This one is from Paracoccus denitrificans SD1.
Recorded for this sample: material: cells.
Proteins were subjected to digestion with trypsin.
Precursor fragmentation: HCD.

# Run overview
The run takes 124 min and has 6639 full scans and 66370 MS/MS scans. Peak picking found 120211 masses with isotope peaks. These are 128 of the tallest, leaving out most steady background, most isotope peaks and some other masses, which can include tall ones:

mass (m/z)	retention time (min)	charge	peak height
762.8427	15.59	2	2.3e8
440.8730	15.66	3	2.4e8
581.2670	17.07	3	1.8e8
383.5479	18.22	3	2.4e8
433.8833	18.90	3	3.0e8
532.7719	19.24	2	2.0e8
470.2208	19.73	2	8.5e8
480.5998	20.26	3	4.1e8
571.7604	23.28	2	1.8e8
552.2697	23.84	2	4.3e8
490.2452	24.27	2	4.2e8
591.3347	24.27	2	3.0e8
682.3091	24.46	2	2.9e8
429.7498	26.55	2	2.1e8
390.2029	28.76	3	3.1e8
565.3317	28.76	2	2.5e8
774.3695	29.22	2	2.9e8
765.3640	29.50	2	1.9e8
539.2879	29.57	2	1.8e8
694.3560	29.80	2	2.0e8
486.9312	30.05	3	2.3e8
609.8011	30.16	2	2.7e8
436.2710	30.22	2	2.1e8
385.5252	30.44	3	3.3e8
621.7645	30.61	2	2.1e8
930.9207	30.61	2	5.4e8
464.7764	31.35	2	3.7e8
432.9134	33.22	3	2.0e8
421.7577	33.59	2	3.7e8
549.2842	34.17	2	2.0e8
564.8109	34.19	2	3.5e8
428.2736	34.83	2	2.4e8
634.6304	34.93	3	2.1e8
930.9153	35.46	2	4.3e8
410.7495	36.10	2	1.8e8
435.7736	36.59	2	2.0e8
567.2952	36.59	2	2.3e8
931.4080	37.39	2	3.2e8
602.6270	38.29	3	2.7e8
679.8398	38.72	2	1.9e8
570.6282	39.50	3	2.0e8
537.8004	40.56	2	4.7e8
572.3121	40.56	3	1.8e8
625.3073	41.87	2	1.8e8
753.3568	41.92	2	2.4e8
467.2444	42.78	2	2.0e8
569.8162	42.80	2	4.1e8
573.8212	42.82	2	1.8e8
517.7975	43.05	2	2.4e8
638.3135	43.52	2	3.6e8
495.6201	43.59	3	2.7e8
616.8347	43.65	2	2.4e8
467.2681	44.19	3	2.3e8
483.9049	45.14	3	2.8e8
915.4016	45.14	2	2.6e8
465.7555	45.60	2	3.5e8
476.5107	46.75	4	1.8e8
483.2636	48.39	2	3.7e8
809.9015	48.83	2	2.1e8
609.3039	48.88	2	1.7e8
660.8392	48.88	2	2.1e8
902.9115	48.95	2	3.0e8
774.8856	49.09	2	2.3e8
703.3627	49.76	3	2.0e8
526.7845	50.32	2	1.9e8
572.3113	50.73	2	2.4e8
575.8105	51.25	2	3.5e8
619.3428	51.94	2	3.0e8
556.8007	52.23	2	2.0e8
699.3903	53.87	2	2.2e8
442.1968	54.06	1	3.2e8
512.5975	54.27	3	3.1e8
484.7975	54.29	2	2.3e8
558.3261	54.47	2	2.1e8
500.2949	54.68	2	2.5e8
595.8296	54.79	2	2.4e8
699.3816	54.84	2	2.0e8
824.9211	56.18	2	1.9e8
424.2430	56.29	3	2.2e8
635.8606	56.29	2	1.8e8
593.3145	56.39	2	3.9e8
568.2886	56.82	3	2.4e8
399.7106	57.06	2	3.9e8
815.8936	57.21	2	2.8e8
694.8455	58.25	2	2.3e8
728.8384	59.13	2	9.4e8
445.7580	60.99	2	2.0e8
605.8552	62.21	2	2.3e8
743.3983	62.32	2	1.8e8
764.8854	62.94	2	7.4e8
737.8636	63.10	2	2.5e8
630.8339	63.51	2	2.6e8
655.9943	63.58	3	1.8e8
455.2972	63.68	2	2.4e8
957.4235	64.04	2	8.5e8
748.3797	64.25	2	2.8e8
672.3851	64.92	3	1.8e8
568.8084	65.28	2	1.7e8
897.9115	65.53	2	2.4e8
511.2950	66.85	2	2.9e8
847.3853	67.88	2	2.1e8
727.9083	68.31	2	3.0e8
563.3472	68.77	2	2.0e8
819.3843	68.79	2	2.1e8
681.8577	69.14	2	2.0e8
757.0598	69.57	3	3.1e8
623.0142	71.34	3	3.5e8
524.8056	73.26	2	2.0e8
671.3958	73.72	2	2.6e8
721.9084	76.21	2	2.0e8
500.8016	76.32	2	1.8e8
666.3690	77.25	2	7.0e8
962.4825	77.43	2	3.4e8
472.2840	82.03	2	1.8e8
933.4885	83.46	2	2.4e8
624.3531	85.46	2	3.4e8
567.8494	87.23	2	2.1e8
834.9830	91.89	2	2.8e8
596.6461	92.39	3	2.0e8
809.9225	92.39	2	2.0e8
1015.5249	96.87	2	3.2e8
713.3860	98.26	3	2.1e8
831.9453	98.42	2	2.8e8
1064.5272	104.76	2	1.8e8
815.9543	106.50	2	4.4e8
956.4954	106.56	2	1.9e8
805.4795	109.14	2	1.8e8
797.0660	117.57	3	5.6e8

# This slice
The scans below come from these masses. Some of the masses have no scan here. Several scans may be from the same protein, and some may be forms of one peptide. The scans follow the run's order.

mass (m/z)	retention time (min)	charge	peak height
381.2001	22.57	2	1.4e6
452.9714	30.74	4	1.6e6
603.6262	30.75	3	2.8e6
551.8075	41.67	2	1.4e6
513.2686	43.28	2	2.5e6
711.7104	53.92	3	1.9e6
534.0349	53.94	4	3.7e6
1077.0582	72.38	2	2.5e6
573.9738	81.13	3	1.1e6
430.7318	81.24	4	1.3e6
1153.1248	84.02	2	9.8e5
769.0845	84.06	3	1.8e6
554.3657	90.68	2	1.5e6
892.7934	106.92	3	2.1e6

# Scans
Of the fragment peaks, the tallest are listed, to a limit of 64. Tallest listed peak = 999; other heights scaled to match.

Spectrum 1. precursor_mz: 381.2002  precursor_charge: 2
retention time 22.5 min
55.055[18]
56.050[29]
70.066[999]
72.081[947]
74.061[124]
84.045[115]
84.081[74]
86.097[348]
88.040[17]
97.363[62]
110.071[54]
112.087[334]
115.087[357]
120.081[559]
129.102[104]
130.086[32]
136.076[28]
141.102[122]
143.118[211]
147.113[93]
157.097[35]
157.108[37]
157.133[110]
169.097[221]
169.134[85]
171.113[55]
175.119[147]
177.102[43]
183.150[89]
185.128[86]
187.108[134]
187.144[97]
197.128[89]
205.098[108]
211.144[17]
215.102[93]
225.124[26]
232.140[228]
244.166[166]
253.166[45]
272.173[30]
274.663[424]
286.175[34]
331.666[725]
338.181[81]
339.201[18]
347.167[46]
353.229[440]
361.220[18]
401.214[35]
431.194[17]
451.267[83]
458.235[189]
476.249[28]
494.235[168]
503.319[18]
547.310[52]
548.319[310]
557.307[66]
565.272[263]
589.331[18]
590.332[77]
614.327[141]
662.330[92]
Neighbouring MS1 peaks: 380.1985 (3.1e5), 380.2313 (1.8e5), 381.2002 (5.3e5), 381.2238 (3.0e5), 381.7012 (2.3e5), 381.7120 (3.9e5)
Sequence: VPAFDGR
Confidence: 0.90
Runners-up: none in contention
Fragment annotation: 70.066 -> imm P; 72.081 -> imm V; 88.040 -> imm D; 112.087 -> imm R-17; 120.081 -> imm F; 141.102 -> internal PA-28; 157.108 -> y1-18; 169.097 -> internal PA; 169.134 -> a2; 175.119 -> y1; 197.128 -> b2; 232.140 -> y2; 331.666 -> y6(2+); 347.167 -> y3; 431.194 -> internal PAFD; 494.235 -> y4; 565.272 -> y5; 662.330 -> y6
Likely also present: FGVGPER [z=2] - 205.098 -> b2; 401.214 -> y3; 458.235 -> y4; 557.307 -> y5; 614.327 -> y6

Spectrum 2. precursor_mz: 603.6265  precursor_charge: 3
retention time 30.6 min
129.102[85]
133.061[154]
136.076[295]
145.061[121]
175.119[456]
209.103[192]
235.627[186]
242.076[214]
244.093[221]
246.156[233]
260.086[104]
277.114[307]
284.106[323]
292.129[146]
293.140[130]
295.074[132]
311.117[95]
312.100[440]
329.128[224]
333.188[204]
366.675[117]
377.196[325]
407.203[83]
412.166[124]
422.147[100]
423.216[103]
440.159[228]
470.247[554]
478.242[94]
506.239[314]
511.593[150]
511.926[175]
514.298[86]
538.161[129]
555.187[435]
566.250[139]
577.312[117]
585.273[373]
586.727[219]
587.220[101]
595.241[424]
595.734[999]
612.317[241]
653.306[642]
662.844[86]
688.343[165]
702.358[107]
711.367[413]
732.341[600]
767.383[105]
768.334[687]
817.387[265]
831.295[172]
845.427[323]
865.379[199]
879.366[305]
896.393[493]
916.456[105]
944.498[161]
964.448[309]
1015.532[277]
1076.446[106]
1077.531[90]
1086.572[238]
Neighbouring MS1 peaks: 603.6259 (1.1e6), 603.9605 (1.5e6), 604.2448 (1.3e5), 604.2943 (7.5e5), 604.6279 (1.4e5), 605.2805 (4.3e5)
Sequence: GSDQPTHAAVIFDHSAR
Confidence: 0.99
Runners-up: none in contention
From: DNA polymerase I (polA, A1B356)
Fragment annotation: 145.061 -> b2; 175.119 -> y1; 235.627 -> y4(2+); 242.076 -> b3-18; 246.156 -> y2; 260.086 -> b3; 293.140 -> y5(2+); 333.188 -> y3; 366.675 -> y6(2+); 407.203 -> internal PTHA; 423.216 -> y7(2+); 470.247 -> y4; 478.242 -> internal PTHAA; 577.312 -> internal PTHAAV; 585.273 -> y5; 612.317 -> y11(2+); 662.844 -> y12(2+); 702.358 -> y13-18(2+); 711.367 -> y13(2+); 732.341 -> y6; 845.427 -> y7; 865.379 -> b9; 944.498 -> y8; 964.448 -> b10; 1015.532 -> y9; 1077.531 -> b11; 1086.572 -> y10

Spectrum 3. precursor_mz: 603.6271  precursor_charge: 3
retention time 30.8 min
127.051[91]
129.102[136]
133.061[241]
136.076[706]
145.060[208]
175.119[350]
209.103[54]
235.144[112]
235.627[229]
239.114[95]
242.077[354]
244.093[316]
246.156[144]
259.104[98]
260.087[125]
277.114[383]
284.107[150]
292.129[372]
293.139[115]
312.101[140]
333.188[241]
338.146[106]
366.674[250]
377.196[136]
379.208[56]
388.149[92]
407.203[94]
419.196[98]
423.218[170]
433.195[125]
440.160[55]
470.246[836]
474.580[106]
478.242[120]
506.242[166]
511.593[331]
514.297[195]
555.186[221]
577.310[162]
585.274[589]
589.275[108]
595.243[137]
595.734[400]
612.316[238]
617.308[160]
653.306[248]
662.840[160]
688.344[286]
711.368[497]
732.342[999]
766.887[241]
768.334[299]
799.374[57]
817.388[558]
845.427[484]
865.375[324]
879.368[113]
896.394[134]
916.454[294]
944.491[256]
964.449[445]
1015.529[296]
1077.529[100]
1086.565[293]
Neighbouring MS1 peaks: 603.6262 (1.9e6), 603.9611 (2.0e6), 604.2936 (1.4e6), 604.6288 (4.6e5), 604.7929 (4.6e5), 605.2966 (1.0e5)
The same precursor as scan 2 and at about the same time. Recurring here: scan 2's y7, y7(2+), y8, y9, y10, y11(2+), y12(2+) and y13(2+).
Sequence: GSDQPTHAAVIFDHSAR
Confidence: 0.99
Runners-up: none in contention
From: DNA polymerase I (polA, A1B356)
Fragment annotation: 127.051 -> b2-18; 145.060 -> b2; 175.119 -> y1; 209.103 -> internal HA; 235.627 -> y4(2+); 239.114 -> internal TH; 242.077 -> b3-18; 244.093 -> internal DQ; 246.156 -> y2; 260.087 -> b3; 293.139 -> y5(2+); 333.188 -> y3; 366.674 -> y6(2+); 379.208 -> internal HAAV; 388.149 -> b4; 407.203 -> internal PTHA; 423.218 -> y7(2+); 433.195 -> b9(2+); 470.246 -> y4; 478.242 -> internal PTHAA; 577.310 -> internal PTHAAV; 585.274 -> y5; 612.316 -> y11(2+); 662.840 -> y12(2+); 711.368 -> y13(2+); 732.342 -> y6; 766.887 -> y14-17(2+); 845.427 -> y7; 865.375 -> b9; 944.491 -> y8; 964.449 -> b10; 1015.529 -> y9; 1077.529 -> b11; 1086.565 -> y10

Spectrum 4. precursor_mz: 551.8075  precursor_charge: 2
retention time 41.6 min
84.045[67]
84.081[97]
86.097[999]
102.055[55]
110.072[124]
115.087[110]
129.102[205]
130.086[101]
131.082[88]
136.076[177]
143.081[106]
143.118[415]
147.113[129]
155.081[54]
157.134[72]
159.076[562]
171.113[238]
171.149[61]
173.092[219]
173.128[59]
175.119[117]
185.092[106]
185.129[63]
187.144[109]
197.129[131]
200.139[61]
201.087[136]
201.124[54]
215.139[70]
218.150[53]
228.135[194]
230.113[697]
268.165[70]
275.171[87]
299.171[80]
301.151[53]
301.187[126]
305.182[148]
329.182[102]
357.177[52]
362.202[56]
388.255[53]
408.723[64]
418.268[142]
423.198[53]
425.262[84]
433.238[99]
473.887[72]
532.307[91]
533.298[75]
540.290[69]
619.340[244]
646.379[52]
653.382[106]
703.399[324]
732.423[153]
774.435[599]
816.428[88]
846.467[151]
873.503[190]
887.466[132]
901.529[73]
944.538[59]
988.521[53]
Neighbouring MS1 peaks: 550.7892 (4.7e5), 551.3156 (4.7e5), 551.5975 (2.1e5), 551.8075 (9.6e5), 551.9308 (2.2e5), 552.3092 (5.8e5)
Sequence: TGAVAGLDLGTK
Confidence: 0.99
Runners-up: none in contention
From: Putative pre-16S rRNA nuclease (Pden_0510, A1AZC8)
Fragment annotation: 84.081 -> imm K-17; 86.097 -> imm L/I; 129.102 -> y1-18; 130.086 -> y1-17; 131.082 -> a2; 143.118 -> internal AV-28; 147.113 -> y1; 159.076 -> b2; 171.113 -> internal AV; 228.135 -> internal GAV; 230.113 -> b3; 299.171 -> internal GAVA; 301.187 -> a4; 305.182 -> y3; 329.182 -> b4; 357.177 -> internal AGLD; 418.268 -> y4; 533.298 -> y5; 646.379 -> y6; 703.399 -> y7; 774.435 -> y8; 873.503 -> y9; 944.538 -> y10
Likely also present: AALNLSVAGASK [z=2] - 143.081 -> b2; 362.202 -> y4; 433.238 -> y5; 532.307 -> y6; 619.340 -> y7; 732.423 -> y8; 846.467 -> y9

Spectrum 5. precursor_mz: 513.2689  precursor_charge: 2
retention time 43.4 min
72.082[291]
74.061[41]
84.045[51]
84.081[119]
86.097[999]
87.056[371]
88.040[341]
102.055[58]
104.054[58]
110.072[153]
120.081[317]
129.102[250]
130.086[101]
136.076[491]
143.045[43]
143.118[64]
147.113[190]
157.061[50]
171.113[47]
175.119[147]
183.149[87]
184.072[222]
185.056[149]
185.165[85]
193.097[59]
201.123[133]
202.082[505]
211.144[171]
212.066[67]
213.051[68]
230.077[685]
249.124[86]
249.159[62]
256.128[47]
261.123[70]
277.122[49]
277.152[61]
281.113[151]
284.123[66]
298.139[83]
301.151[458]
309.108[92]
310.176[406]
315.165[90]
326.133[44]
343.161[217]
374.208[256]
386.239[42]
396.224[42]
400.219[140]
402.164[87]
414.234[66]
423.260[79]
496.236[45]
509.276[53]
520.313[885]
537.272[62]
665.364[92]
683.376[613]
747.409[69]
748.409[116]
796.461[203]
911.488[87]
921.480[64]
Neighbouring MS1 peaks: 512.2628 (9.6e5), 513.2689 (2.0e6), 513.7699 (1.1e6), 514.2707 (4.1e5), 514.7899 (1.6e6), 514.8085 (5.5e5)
Sequence: NDIYPLYK
Confidence: 0.99
Runners-up: none in contention
From: DNA polymerase I (polA, A1B356)
Fragment annotation: 84.081 -> imm K-17; 86.097 -> imm L/I; 87.056 -> a1; 88.040 -> imm D; 129.102 -> y1-18; 130.086 -> y1-17; 136.076 -> imm Y; 147.113 -> y1; 183.149 -> internal PL-28; 202.082 -> a2; 211.144 -> internal PL; 212.066 -> b2-18; 213.051 -> b2-17; 230.077 -> b2; 249.159 -> internal IY-28; 261.123 -> internal YP; 277.152 -> internal IY; 310.176 -> y2; 315.165 -> a3; 326.133 -> b3-17; 343.161 -> b3; 374.208 -> internal IYP; 423.260 -> y3; 520.313 -> y4; 537.272 -> internal YPLY; 683.376 -> y5; 796.461 -> y6; 911.488 -> y7

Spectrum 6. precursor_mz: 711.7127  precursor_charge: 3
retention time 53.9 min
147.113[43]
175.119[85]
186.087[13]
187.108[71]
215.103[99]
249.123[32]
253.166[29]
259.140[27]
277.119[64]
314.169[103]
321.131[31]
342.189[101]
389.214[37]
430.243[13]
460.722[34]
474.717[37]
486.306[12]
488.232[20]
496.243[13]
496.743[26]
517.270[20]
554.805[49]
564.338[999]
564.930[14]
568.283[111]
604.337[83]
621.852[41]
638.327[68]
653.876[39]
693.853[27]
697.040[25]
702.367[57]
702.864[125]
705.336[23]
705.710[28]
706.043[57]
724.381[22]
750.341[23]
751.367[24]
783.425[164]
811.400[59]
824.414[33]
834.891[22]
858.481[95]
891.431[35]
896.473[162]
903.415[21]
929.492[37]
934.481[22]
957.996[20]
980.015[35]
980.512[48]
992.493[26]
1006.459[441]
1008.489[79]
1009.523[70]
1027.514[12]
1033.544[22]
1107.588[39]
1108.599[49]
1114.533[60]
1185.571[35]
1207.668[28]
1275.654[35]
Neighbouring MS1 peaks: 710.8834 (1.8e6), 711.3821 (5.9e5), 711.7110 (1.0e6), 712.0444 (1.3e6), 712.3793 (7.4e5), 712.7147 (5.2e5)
Sequence: ANRPEPPEDLRPQFPLTR
Confidence: 0.99
Runners-up: none in contention
From: DNA polymerase I (polA, A1B356)
Fragment annotation: 175.119 -> y1; 186.087 -> b2; 259.140 -> y2-17; 342.189 -> b3; 486.306 -> y4; 564.338 -> y9(2+); 568.283 -> b5; 621.852 -> y10(2+); 638.327 -> b11(2+); 705.710 -> precursor-18(3+); 706.043 -> precursor-17(3+); 783.425 -> y13(2+); 824.414 -> b14(2+); 858.481 -> y7; 891.431 -> b8; 896.473 -> y15(2+); 929.492 -> b16(2+); 980.015 -> b17(2+); 980.512 -> b17(2+) iso1; 1006.459 -> b9; 1275.654 -> b11

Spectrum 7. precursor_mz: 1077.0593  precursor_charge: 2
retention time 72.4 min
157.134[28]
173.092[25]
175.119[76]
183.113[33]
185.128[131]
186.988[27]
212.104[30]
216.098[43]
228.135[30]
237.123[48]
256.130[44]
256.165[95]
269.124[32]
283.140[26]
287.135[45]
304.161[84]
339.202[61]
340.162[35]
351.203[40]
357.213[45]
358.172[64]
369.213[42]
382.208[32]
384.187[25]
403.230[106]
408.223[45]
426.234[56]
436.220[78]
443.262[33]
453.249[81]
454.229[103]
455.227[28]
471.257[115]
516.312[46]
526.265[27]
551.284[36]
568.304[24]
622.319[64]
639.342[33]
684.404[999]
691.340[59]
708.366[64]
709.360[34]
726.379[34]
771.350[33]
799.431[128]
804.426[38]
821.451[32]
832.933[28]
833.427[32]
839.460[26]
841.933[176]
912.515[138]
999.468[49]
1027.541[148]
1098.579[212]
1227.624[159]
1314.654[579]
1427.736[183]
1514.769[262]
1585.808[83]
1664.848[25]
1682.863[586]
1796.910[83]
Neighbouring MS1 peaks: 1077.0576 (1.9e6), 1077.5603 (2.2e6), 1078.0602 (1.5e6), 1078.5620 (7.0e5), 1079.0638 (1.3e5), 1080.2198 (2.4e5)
Sequence: no peptide assigned

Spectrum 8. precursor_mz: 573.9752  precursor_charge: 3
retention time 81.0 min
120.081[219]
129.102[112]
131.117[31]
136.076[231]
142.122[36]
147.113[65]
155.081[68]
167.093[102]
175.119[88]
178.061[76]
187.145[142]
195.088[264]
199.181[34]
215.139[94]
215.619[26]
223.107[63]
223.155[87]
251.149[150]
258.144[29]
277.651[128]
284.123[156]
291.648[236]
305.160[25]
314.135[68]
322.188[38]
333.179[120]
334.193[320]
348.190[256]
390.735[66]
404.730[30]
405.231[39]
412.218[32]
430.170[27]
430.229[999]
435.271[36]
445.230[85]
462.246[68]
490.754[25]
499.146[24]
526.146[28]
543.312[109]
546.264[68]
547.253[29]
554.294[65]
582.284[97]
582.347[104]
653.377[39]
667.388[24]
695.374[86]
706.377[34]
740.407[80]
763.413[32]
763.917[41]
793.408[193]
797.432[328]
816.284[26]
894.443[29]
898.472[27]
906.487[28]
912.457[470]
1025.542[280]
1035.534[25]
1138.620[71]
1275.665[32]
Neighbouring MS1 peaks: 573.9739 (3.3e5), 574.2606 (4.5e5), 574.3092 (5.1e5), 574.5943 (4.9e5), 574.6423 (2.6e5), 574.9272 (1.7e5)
Sequence: GHHLHLIDGSAFIFR
Confidence: 0.99
Runners-up: none in contention
From: DNA polymerase I (polA, A1B356)
Fragment annotation: 120.081 -> imm F; 167.093 -> a2; 175.119 -> y1; 195.088 -> b2; 223.155 -> internal HL-28; 251.149 -> internal HL; 291.648 -> b5(2+); 305.160 -> y2-17; 314.135 -> b3-18; 322.188 -> y2; 348.190 -> b6(2+); 404.730 -> b7(2+); 435.271 -> y3; 445.230 -> b4; 462.246 -> b8(2+); 490.754 -> b9(2+); 554.294 -> a5; 582.284 -> b5; 653.377 -> y5; 695.374 -> b6; 740.407 -> y6; 763.413 -> y13(2+); 763.917 -> y13(2+) iso1; 797.432 -> y7; 894.443 -> y8-18; 912.457 -> y8; 1025.542 -> y9; 1138.620 -> y10

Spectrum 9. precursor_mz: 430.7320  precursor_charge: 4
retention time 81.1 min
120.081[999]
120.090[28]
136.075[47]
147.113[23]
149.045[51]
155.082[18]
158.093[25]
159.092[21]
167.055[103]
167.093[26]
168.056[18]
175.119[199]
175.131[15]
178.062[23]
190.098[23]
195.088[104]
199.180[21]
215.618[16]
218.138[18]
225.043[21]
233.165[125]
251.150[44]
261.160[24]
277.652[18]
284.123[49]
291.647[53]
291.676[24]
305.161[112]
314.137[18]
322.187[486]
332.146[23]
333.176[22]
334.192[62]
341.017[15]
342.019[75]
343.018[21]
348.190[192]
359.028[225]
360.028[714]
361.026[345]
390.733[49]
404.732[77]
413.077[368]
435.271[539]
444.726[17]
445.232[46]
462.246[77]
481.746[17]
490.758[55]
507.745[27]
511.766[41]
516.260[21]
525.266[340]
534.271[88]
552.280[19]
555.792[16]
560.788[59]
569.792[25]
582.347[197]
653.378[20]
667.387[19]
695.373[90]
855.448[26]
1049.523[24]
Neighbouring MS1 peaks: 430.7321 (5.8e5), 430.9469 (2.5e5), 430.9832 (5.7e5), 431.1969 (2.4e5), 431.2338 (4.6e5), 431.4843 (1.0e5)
Same neutral mass as scan 8, at another charge and at about the same time. The peaks in common include that scan's b6(2+), b7(2+), b8(2+), b9(2+), y1, y2, y3 and y5.
Sequence: GHHLHLIDGSAFIFR
Confidence: 0.99
Runners-up: none in contention
From: DNA polymerase I (polA, A1B356)
Fragment annotation: 120.081 -> imm F; 158.093 -> y1-17; 167.093 -> a2; 175.119 -> y1; 195.088 -> b2; 218.138 -> y3(2+); 233.165 -> internal FI-28; 251.150 -> internal HL; 261.160 -> internal FI; 291.647 -> b5(2+); 291.676 -> y4(2+); 305.161 -> y2-17; 314.137 -> b3-18; 322.187 -> y2; 332.146 -> b3; 348.190 -> b6(2+); 404.732 -> b7(2+); 435.271 -> y3; 445.232 -> b4; 462.246 -> b8(2+); 481.746 -> b9-18(2+); 490.758 -> b9(2+); 525.266 -> b10-18(2+); 534.271 -> b10(2+); 560.788 -> b11-18(2+); 569.792 -> b11(2+); 582.347 -> y4; 653.378 -> y5; 695.373 -> b6; 1049.523 -> b10-18

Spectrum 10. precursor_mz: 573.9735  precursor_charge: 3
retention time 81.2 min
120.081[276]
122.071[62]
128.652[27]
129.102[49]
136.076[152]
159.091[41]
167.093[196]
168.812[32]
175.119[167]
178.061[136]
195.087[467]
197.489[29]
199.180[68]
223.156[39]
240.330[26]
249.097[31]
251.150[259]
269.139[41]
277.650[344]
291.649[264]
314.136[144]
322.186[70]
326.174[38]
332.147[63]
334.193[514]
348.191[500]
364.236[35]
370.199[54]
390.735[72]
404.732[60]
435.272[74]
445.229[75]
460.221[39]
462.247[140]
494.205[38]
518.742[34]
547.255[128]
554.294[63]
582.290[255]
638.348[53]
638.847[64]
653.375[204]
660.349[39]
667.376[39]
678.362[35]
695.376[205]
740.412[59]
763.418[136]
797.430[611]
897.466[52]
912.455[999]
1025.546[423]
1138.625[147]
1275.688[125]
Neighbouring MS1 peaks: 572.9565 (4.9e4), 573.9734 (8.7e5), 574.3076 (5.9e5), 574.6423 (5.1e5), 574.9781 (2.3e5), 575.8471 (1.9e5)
Same neutral mass as scan 9, at another charge and at about the same time. Shared peaks include that scan's b6, b6(2+), b7(2+), b8(2+), y1, y2, y3 and y5.
Sequence: GHHLHLIDGSAFIFR
Confidence: 0.99
Runners-up: none in contention
From: DNA polymerase I (polA, A1B356)
Fragment annotation: 120.081 -> imm F; 167.093 -> a2; 175.119 -> y1; 195.087 -> b2; 223.156 -> internal HL-28; 251.150 -> internal HL; 291.649 -> b5(2+); 314.136 -> b3-18; 322.186 -> y2; 332.147 -> b3; 348.191 -> b6(2+); 364.236 -> internal LHL; 404.732 -> b7(2+); 435.272 -> y3; 445.229 -> b4; 462.247 -> b8(2+); 554.294 -> a5; 582.290 -> b5; 638.348 -> y11(2+); 638.847 -> y11(2+) iso1; 653.375 -> y5; 667.376 -> a6; 695.376 -> b6; 740.412 -> y6; 763.418 -> y13(2+); 797.430 -> y7; 912.455 -> y8; 1025.546 -> y9; 1138.625 -> y10; 1275.688 -> y11

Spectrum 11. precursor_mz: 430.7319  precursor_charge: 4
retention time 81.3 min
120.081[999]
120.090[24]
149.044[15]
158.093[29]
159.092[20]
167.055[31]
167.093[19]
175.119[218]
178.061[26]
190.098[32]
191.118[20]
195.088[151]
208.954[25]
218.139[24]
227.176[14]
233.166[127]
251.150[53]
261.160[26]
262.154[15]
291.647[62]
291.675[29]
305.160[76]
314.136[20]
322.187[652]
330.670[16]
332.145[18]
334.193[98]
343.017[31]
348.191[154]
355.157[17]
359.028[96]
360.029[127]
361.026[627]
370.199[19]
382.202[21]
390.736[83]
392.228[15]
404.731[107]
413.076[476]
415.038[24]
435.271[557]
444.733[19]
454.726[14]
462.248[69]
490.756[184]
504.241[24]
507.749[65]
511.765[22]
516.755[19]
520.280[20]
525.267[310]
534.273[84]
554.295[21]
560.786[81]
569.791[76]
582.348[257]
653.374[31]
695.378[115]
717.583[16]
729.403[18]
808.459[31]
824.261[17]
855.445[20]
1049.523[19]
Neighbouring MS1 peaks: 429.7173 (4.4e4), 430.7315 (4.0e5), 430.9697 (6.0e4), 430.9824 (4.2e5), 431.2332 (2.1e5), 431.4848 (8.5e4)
Same neutral mass as scan 10, in a different charge state and at about the same time. Recurring here: scan 10's b6, b6(2+), b7(2+), b8(2+), y1, y2, y3 and y5.
Sequence: GHHLHLIDGSAFIFR
Confidence: 0.99
Runners-up: none in contention
From: DNA polymerase I (polA, A1B356)
Fragment annotation: 120.081 -> imm F; 158.093 -> y1-17; 167.093 -> a2; 175.119 -> y1; 195.088 -> b2; 218.139 -> y3(2+); 227.176 -> internal LI; 233.166 -> internal FI-28; 251.150 -> internal HL; 261.160 -> internal FI; 291.647 -> b5(2+); 291.675 -> y4(2+); 305.160 -> y2-17; 314.136 -> b3-18; 322.187 -> y2; 332.145 -> b3; 348.191 -> b6(2+); 404.731 -> b7(2+); 435.271 -> y3; 462.248 -> b8(2+); 490.756 -> b9(2+); 525.267 -> b10-18(2+); 534.273 -> b10(2+); 560.786 -> b11-18(2+); 569.791 -> b11(2+); 582.348 -> y4; 653.374 -> y5; 695.378 -> b6; 808.459 -> b7; 1049.523 -> b10-18

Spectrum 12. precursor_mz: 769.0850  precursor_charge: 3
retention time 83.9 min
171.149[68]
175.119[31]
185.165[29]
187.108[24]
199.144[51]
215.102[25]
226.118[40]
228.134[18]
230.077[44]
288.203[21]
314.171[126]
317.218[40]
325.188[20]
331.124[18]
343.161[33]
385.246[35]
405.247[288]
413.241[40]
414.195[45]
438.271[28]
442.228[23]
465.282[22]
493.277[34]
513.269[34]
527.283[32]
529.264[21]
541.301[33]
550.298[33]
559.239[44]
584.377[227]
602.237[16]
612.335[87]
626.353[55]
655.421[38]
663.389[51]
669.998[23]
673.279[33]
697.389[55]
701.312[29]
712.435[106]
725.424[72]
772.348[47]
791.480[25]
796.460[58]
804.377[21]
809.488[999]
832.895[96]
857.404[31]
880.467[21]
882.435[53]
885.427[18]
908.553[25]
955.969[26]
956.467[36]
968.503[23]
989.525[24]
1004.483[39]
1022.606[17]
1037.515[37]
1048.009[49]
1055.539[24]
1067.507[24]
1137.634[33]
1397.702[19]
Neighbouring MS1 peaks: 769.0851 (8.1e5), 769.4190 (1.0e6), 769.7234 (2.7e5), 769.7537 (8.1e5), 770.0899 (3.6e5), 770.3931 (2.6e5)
Sequence: VVDVQALAGDSIDNVPGAPGIGIK
Confidence: 0.99
Runners-up: none in contention
From: DNA polymerase I (polA, A1B356)
Fragment annotation: 171.149 -> a2; 187.108 -> internal VD-28; 199.144 -> b2; 215.102 -> internal VD; 226.118 -> internal PGA; 228.134 -> internal VQ; 230.077 -> internal DN; 314.171 -> b3; 317.218 -> y3; 325.188 -> internal VPGA; 331.124 -> internal AGDS; 343.161 -> internal DVQ; 385.246 -> a4; 405.247 -> y9(2+); 413.241 -> b4; 414.195 -> internal DVQA; 438.271 -> internal PGIGI; 442.228 -> internal VDVQ; 493.277 -> internal PGAPGI; 541.301 -> b5; 584.377 -> y6; 612.335 -> b6; 655.421 -> y7; 712.435 -> y8; 725.424 -> b7; 796.460 -> b8; 809.488 -> y9; 908.553 -> y10; 968.503 -> b10; 1022.606 -> y11; 1037.515 -> b11-18; 1055.539 -> b11; 1137.634 -> y12; 1397.702 -> b14

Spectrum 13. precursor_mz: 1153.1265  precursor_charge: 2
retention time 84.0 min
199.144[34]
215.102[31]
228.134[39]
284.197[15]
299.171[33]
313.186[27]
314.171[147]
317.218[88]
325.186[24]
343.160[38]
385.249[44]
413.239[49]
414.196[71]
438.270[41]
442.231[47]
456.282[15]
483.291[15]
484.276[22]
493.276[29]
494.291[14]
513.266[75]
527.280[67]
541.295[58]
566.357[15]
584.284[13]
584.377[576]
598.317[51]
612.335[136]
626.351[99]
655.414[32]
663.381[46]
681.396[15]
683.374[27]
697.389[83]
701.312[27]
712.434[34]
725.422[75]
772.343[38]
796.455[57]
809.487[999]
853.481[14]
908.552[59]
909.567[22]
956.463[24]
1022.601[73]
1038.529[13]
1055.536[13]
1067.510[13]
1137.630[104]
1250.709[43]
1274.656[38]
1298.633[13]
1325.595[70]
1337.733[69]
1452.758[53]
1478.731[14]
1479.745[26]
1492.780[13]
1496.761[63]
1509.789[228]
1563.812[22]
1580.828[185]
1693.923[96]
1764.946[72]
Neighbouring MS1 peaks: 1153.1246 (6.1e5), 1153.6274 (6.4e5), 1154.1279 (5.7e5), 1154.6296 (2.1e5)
The same neutral mass as scan 12, at another charge and at about the same time. The peaks in common include that scan's y3, y6, y7, y8, y9, y10, y11 and y12.
Sequence: VVDVQALAGDSIDNVPGAPGIGIK
Confidence: 0.99
Runners-up: none in contention
From: DNA polymerase I (polA, A1B356)
Fragment annotation: 199.144 -> b2; 215.102 -> internal VD; 228.134 -> internal VQ; 284.197 -> internal IGI; 299.171 -> internal VQA; 313.186 -> internal QAL; 314.171 -> b3; 317.218 -> y3; 325.186 -> internal VPGA; 343.160 -> internal DVQ; 413.239 -> b4; 414.196 -> internal DVQA; 438.270 -> internal PGIGI; 442.231 -> internal VDVQ; 493.276 -> internal PGAPGI; 541.295 -> b5; 584.377 -> y6; 612.335 -> b6; 655.414 -> y7; 712.434 -> y8; 725.422 -> b7; 796.455 -> b8; 809.487 -> y9; 853.481 -> b9; 908.552 -> y10; 1022.601 -> y11; 1055.536 -> b11; 1137.630 -> y12; 1250.709 -> y13; 1337.733 -> y14; 1452.758 -> y15; 1496.761 -> b15; 1509.789 -> y16; 1563.812 -> y17-17; 1580.828 -> y17; 1693.923 -> y18; 1764.946 -> y19

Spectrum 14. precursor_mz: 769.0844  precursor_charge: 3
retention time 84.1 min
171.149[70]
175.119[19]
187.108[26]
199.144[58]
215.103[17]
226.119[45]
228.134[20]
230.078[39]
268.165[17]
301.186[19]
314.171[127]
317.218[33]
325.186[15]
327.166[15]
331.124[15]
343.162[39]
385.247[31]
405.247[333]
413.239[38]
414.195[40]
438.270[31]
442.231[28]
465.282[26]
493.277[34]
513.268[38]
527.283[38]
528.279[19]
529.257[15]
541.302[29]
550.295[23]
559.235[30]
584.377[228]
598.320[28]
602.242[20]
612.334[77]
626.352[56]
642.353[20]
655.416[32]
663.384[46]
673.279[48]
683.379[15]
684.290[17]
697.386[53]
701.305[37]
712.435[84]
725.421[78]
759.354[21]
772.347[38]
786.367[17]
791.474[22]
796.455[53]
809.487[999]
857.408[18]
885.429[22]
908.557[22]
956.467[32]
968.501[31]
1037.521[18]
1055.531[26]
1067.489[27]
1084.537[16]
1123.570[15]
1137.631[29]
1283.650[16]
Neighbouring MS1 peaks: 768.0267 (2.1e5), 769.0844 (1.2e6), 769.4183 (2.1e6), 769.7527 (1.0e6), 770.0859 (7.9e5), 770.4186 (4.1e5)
The same precursor as scan 12 and at about the same time. Shared peaks include that scan's y3, y6, y7, y8, y9, y9(2+), y10 and y12.
Sequence: VVDVQALAGDSIDNVPGAPGIGIK
Confidence: 0.99
Runners-up: none in contention
From: DNA polymerase I (polA, A1B356)
Fragment annotation: 171.149 -> a2; 187.108 -> internal VD-28; 199.144 -> b2; 215.103 -> internal VD; 226.119 -> internal PGA; 228.134 -> internal VQ; 230.078 -> internal DN; 268.165 -> internal PGI; 314.171 -> b3; 317.218 -> y3; 325.186 -> internal VPGA; 331.124 -> internal AGDS; 343.162 -> internal DVQ; 385.247 -> a4; 405.247 -> y9(2+); 413.239 -> b4; 438.270 -> internal PGIGI; 442.231 -> internal VDVQ; 493.277 -> internal PGAPGI; 541.302 -> b5; 584.377 -> y6; 612.334 -> b6; 655.416 -> y7; 712.435 -> y8; 725.421 -> b7; 796.455 -> b8; 809.487 -> y9; 908.557 -> y10; 968.501 -> b10; 1037.521 -> b11-18; 1055.531 -> b11; 1137.631 -> y12; 1283.650 -> b13

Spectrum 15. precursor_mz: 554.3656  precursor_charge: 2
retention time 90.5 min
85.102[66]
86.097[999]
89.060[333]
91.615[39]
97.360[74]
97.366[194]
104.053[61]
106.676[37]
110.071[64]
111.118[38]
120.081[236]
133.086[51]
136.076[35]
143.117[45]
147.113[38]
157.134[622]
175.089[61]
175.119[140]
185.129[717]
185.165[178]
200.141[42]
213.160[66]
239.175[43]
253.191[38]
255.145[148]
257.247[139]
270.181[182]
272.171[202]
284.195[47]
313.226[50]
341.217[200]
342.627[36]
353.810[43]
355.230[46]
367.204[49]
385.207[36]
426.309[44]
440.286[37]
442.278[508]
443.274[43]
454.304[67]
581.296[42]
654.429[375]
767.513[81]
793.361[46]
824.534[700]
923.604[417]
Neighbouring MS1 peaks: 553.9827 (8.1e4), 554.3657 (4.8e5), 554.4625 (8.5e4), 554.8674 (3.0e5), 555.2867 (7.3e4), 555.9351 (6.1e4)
Sequence: ALVGLVLGLPR
Confidence: 0.99
Runners-up: none in contention
From: Putative pre-16S rRNA nuclease (Pden_0510, A1AZC8)
Fragment annotation: 86.097 -> imm L/I; 157.134 -> a2; 175.119 -> y1; 185.129 -> b2; 185.165 -> internal LV-28; 213.160 -> internal LV; 255.145 -> y2-17; 270.181 -> internal LVG; 272.171 -> y2; 284.195 -> b3; 313.226 -> a4; 341.217 -> b4; 426.309 -> a5; 442.278 -> y4; 454.304 -> b5; 654.429 -> y6; 767.513 -> y7; 824.534 -> y8; 923.604 -> y9

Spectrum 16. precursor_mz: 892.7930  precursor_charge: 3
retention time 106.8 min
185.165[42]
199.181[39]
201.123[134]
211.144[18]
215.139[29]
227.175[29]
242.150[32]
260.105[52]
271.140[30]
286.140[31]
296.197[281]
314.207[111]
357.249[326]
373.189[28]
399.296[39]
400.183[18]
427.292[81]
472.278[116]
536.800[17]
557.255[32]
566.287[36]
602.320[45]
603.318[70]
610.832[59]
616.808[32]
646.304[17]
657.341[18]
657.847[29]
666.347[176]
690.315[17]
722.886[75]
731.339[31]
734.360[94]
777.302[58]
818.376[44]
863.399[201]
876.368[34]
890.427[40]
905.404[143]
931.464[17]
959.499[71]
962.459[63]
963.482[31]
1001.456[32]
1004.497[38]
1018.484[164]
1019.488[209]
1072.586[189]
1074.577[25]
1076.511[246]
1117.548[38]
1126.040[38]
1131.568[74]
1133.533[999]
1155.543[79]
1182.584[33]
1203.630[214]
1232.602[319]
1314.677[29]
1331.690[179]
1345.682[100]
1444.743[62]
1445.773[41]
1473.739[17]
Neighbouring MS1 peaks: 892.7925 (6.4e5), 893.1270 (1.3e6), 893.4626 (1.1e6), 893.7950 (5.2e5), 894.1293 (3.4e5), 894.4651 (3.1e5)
Sequence: VTIISSDKDLMQLVGGGVEMMDPIK
Confidence: 0.99
Runners-up: none in contention
From: DNA polymerase I (polA, A1B356)
Fragment annotation: 199.181 -> internal II-28; 201.123 -> b2; 211.144 -> internal PI; 215.139 -> internal TI; 227.175 -> internal II; 242.150 -> internal QL; 260.105 -> internal MQ; 271.140 -> internal VGGG; 286.140 -> internal GVE; 296.197 -> b3-18; 314.207 -> b3; 357.249 -> y3; 373.189 -> internal LMQ; 399.296 -> a4; 427.292 -> b4; 472.278 -> y4; 536.800 -> b10(2+); 602.320 -> b11(2+); 603.318 -> y5; 616.808 -> y12(2+); 657.341 -> b12-18(2+); 666.347 -> b12(2+); 722.886 -> b13(2+); 734.360 -> y6; 863.399 -> y7; 959.499 -> b9; 962.459 -> y8; 1019.488 -> y9; 1072.586 -> b10; 1076.511 -> y10; 1133.533 -> y11; 1203.630 -> b11; 1232.602 -> y12; 1314.677 -> b12-17; 1331.690 -> b12; 1345.682 -> y13; 1473.739 -> y14

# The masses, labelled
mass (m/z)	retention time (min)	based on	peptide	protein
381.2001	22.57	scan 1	VPAFDGR	-
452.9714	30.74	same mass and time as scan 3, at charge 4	GSDQPTHAAVIFDHSAR	polA
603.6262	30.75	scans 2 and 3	GSDQPTHAAVIFDHSAR	polA
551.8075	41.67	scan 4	TGAVAGLDLGTK	Pden_0510
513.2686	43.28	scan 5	NDIYPLYK	polA
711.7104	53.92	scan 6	ANRPEPPEDLRPQFPLTR	polA
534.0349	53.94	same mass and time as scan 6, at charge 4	ANRPEPPEDLRPQFPLTR	polA
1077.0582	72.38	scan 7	unknown	-
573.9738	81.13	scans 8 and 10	GHHLHLIDGSAFIFR	polA
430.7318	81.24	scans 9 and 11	GHHLHLIDGSAFIFR	polA
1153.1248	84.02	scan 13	VVDVQALAGDSIDNVPGAPGIGIK	polA
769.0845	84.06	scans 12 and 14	VVDVQALAGDSIDNVPGAPGIGIK	polA
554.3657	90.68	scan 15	ALVGLVLGLPR	Pden_0510
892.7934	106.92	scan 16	VTIISSDKDLMQLVGGGVEMMDPIK	polA

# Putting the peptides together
- Scans 2, 3, 5, 6, 8, 9, 10, 11, 12, 13, 14 and 16: 6 peptides of DNA polymerase I (polA, A1B356). These scans cover residues 8-22, 58-74, 78-103, 139-163 and 183-206 of its 940 residues.
- Scans 4 and 15: 2 peptides of Putative pre-16S rRNA nuclease (Pden_0510, A1AZC8). These scans cover residues 16-27 and 67-77 of its 158 residues.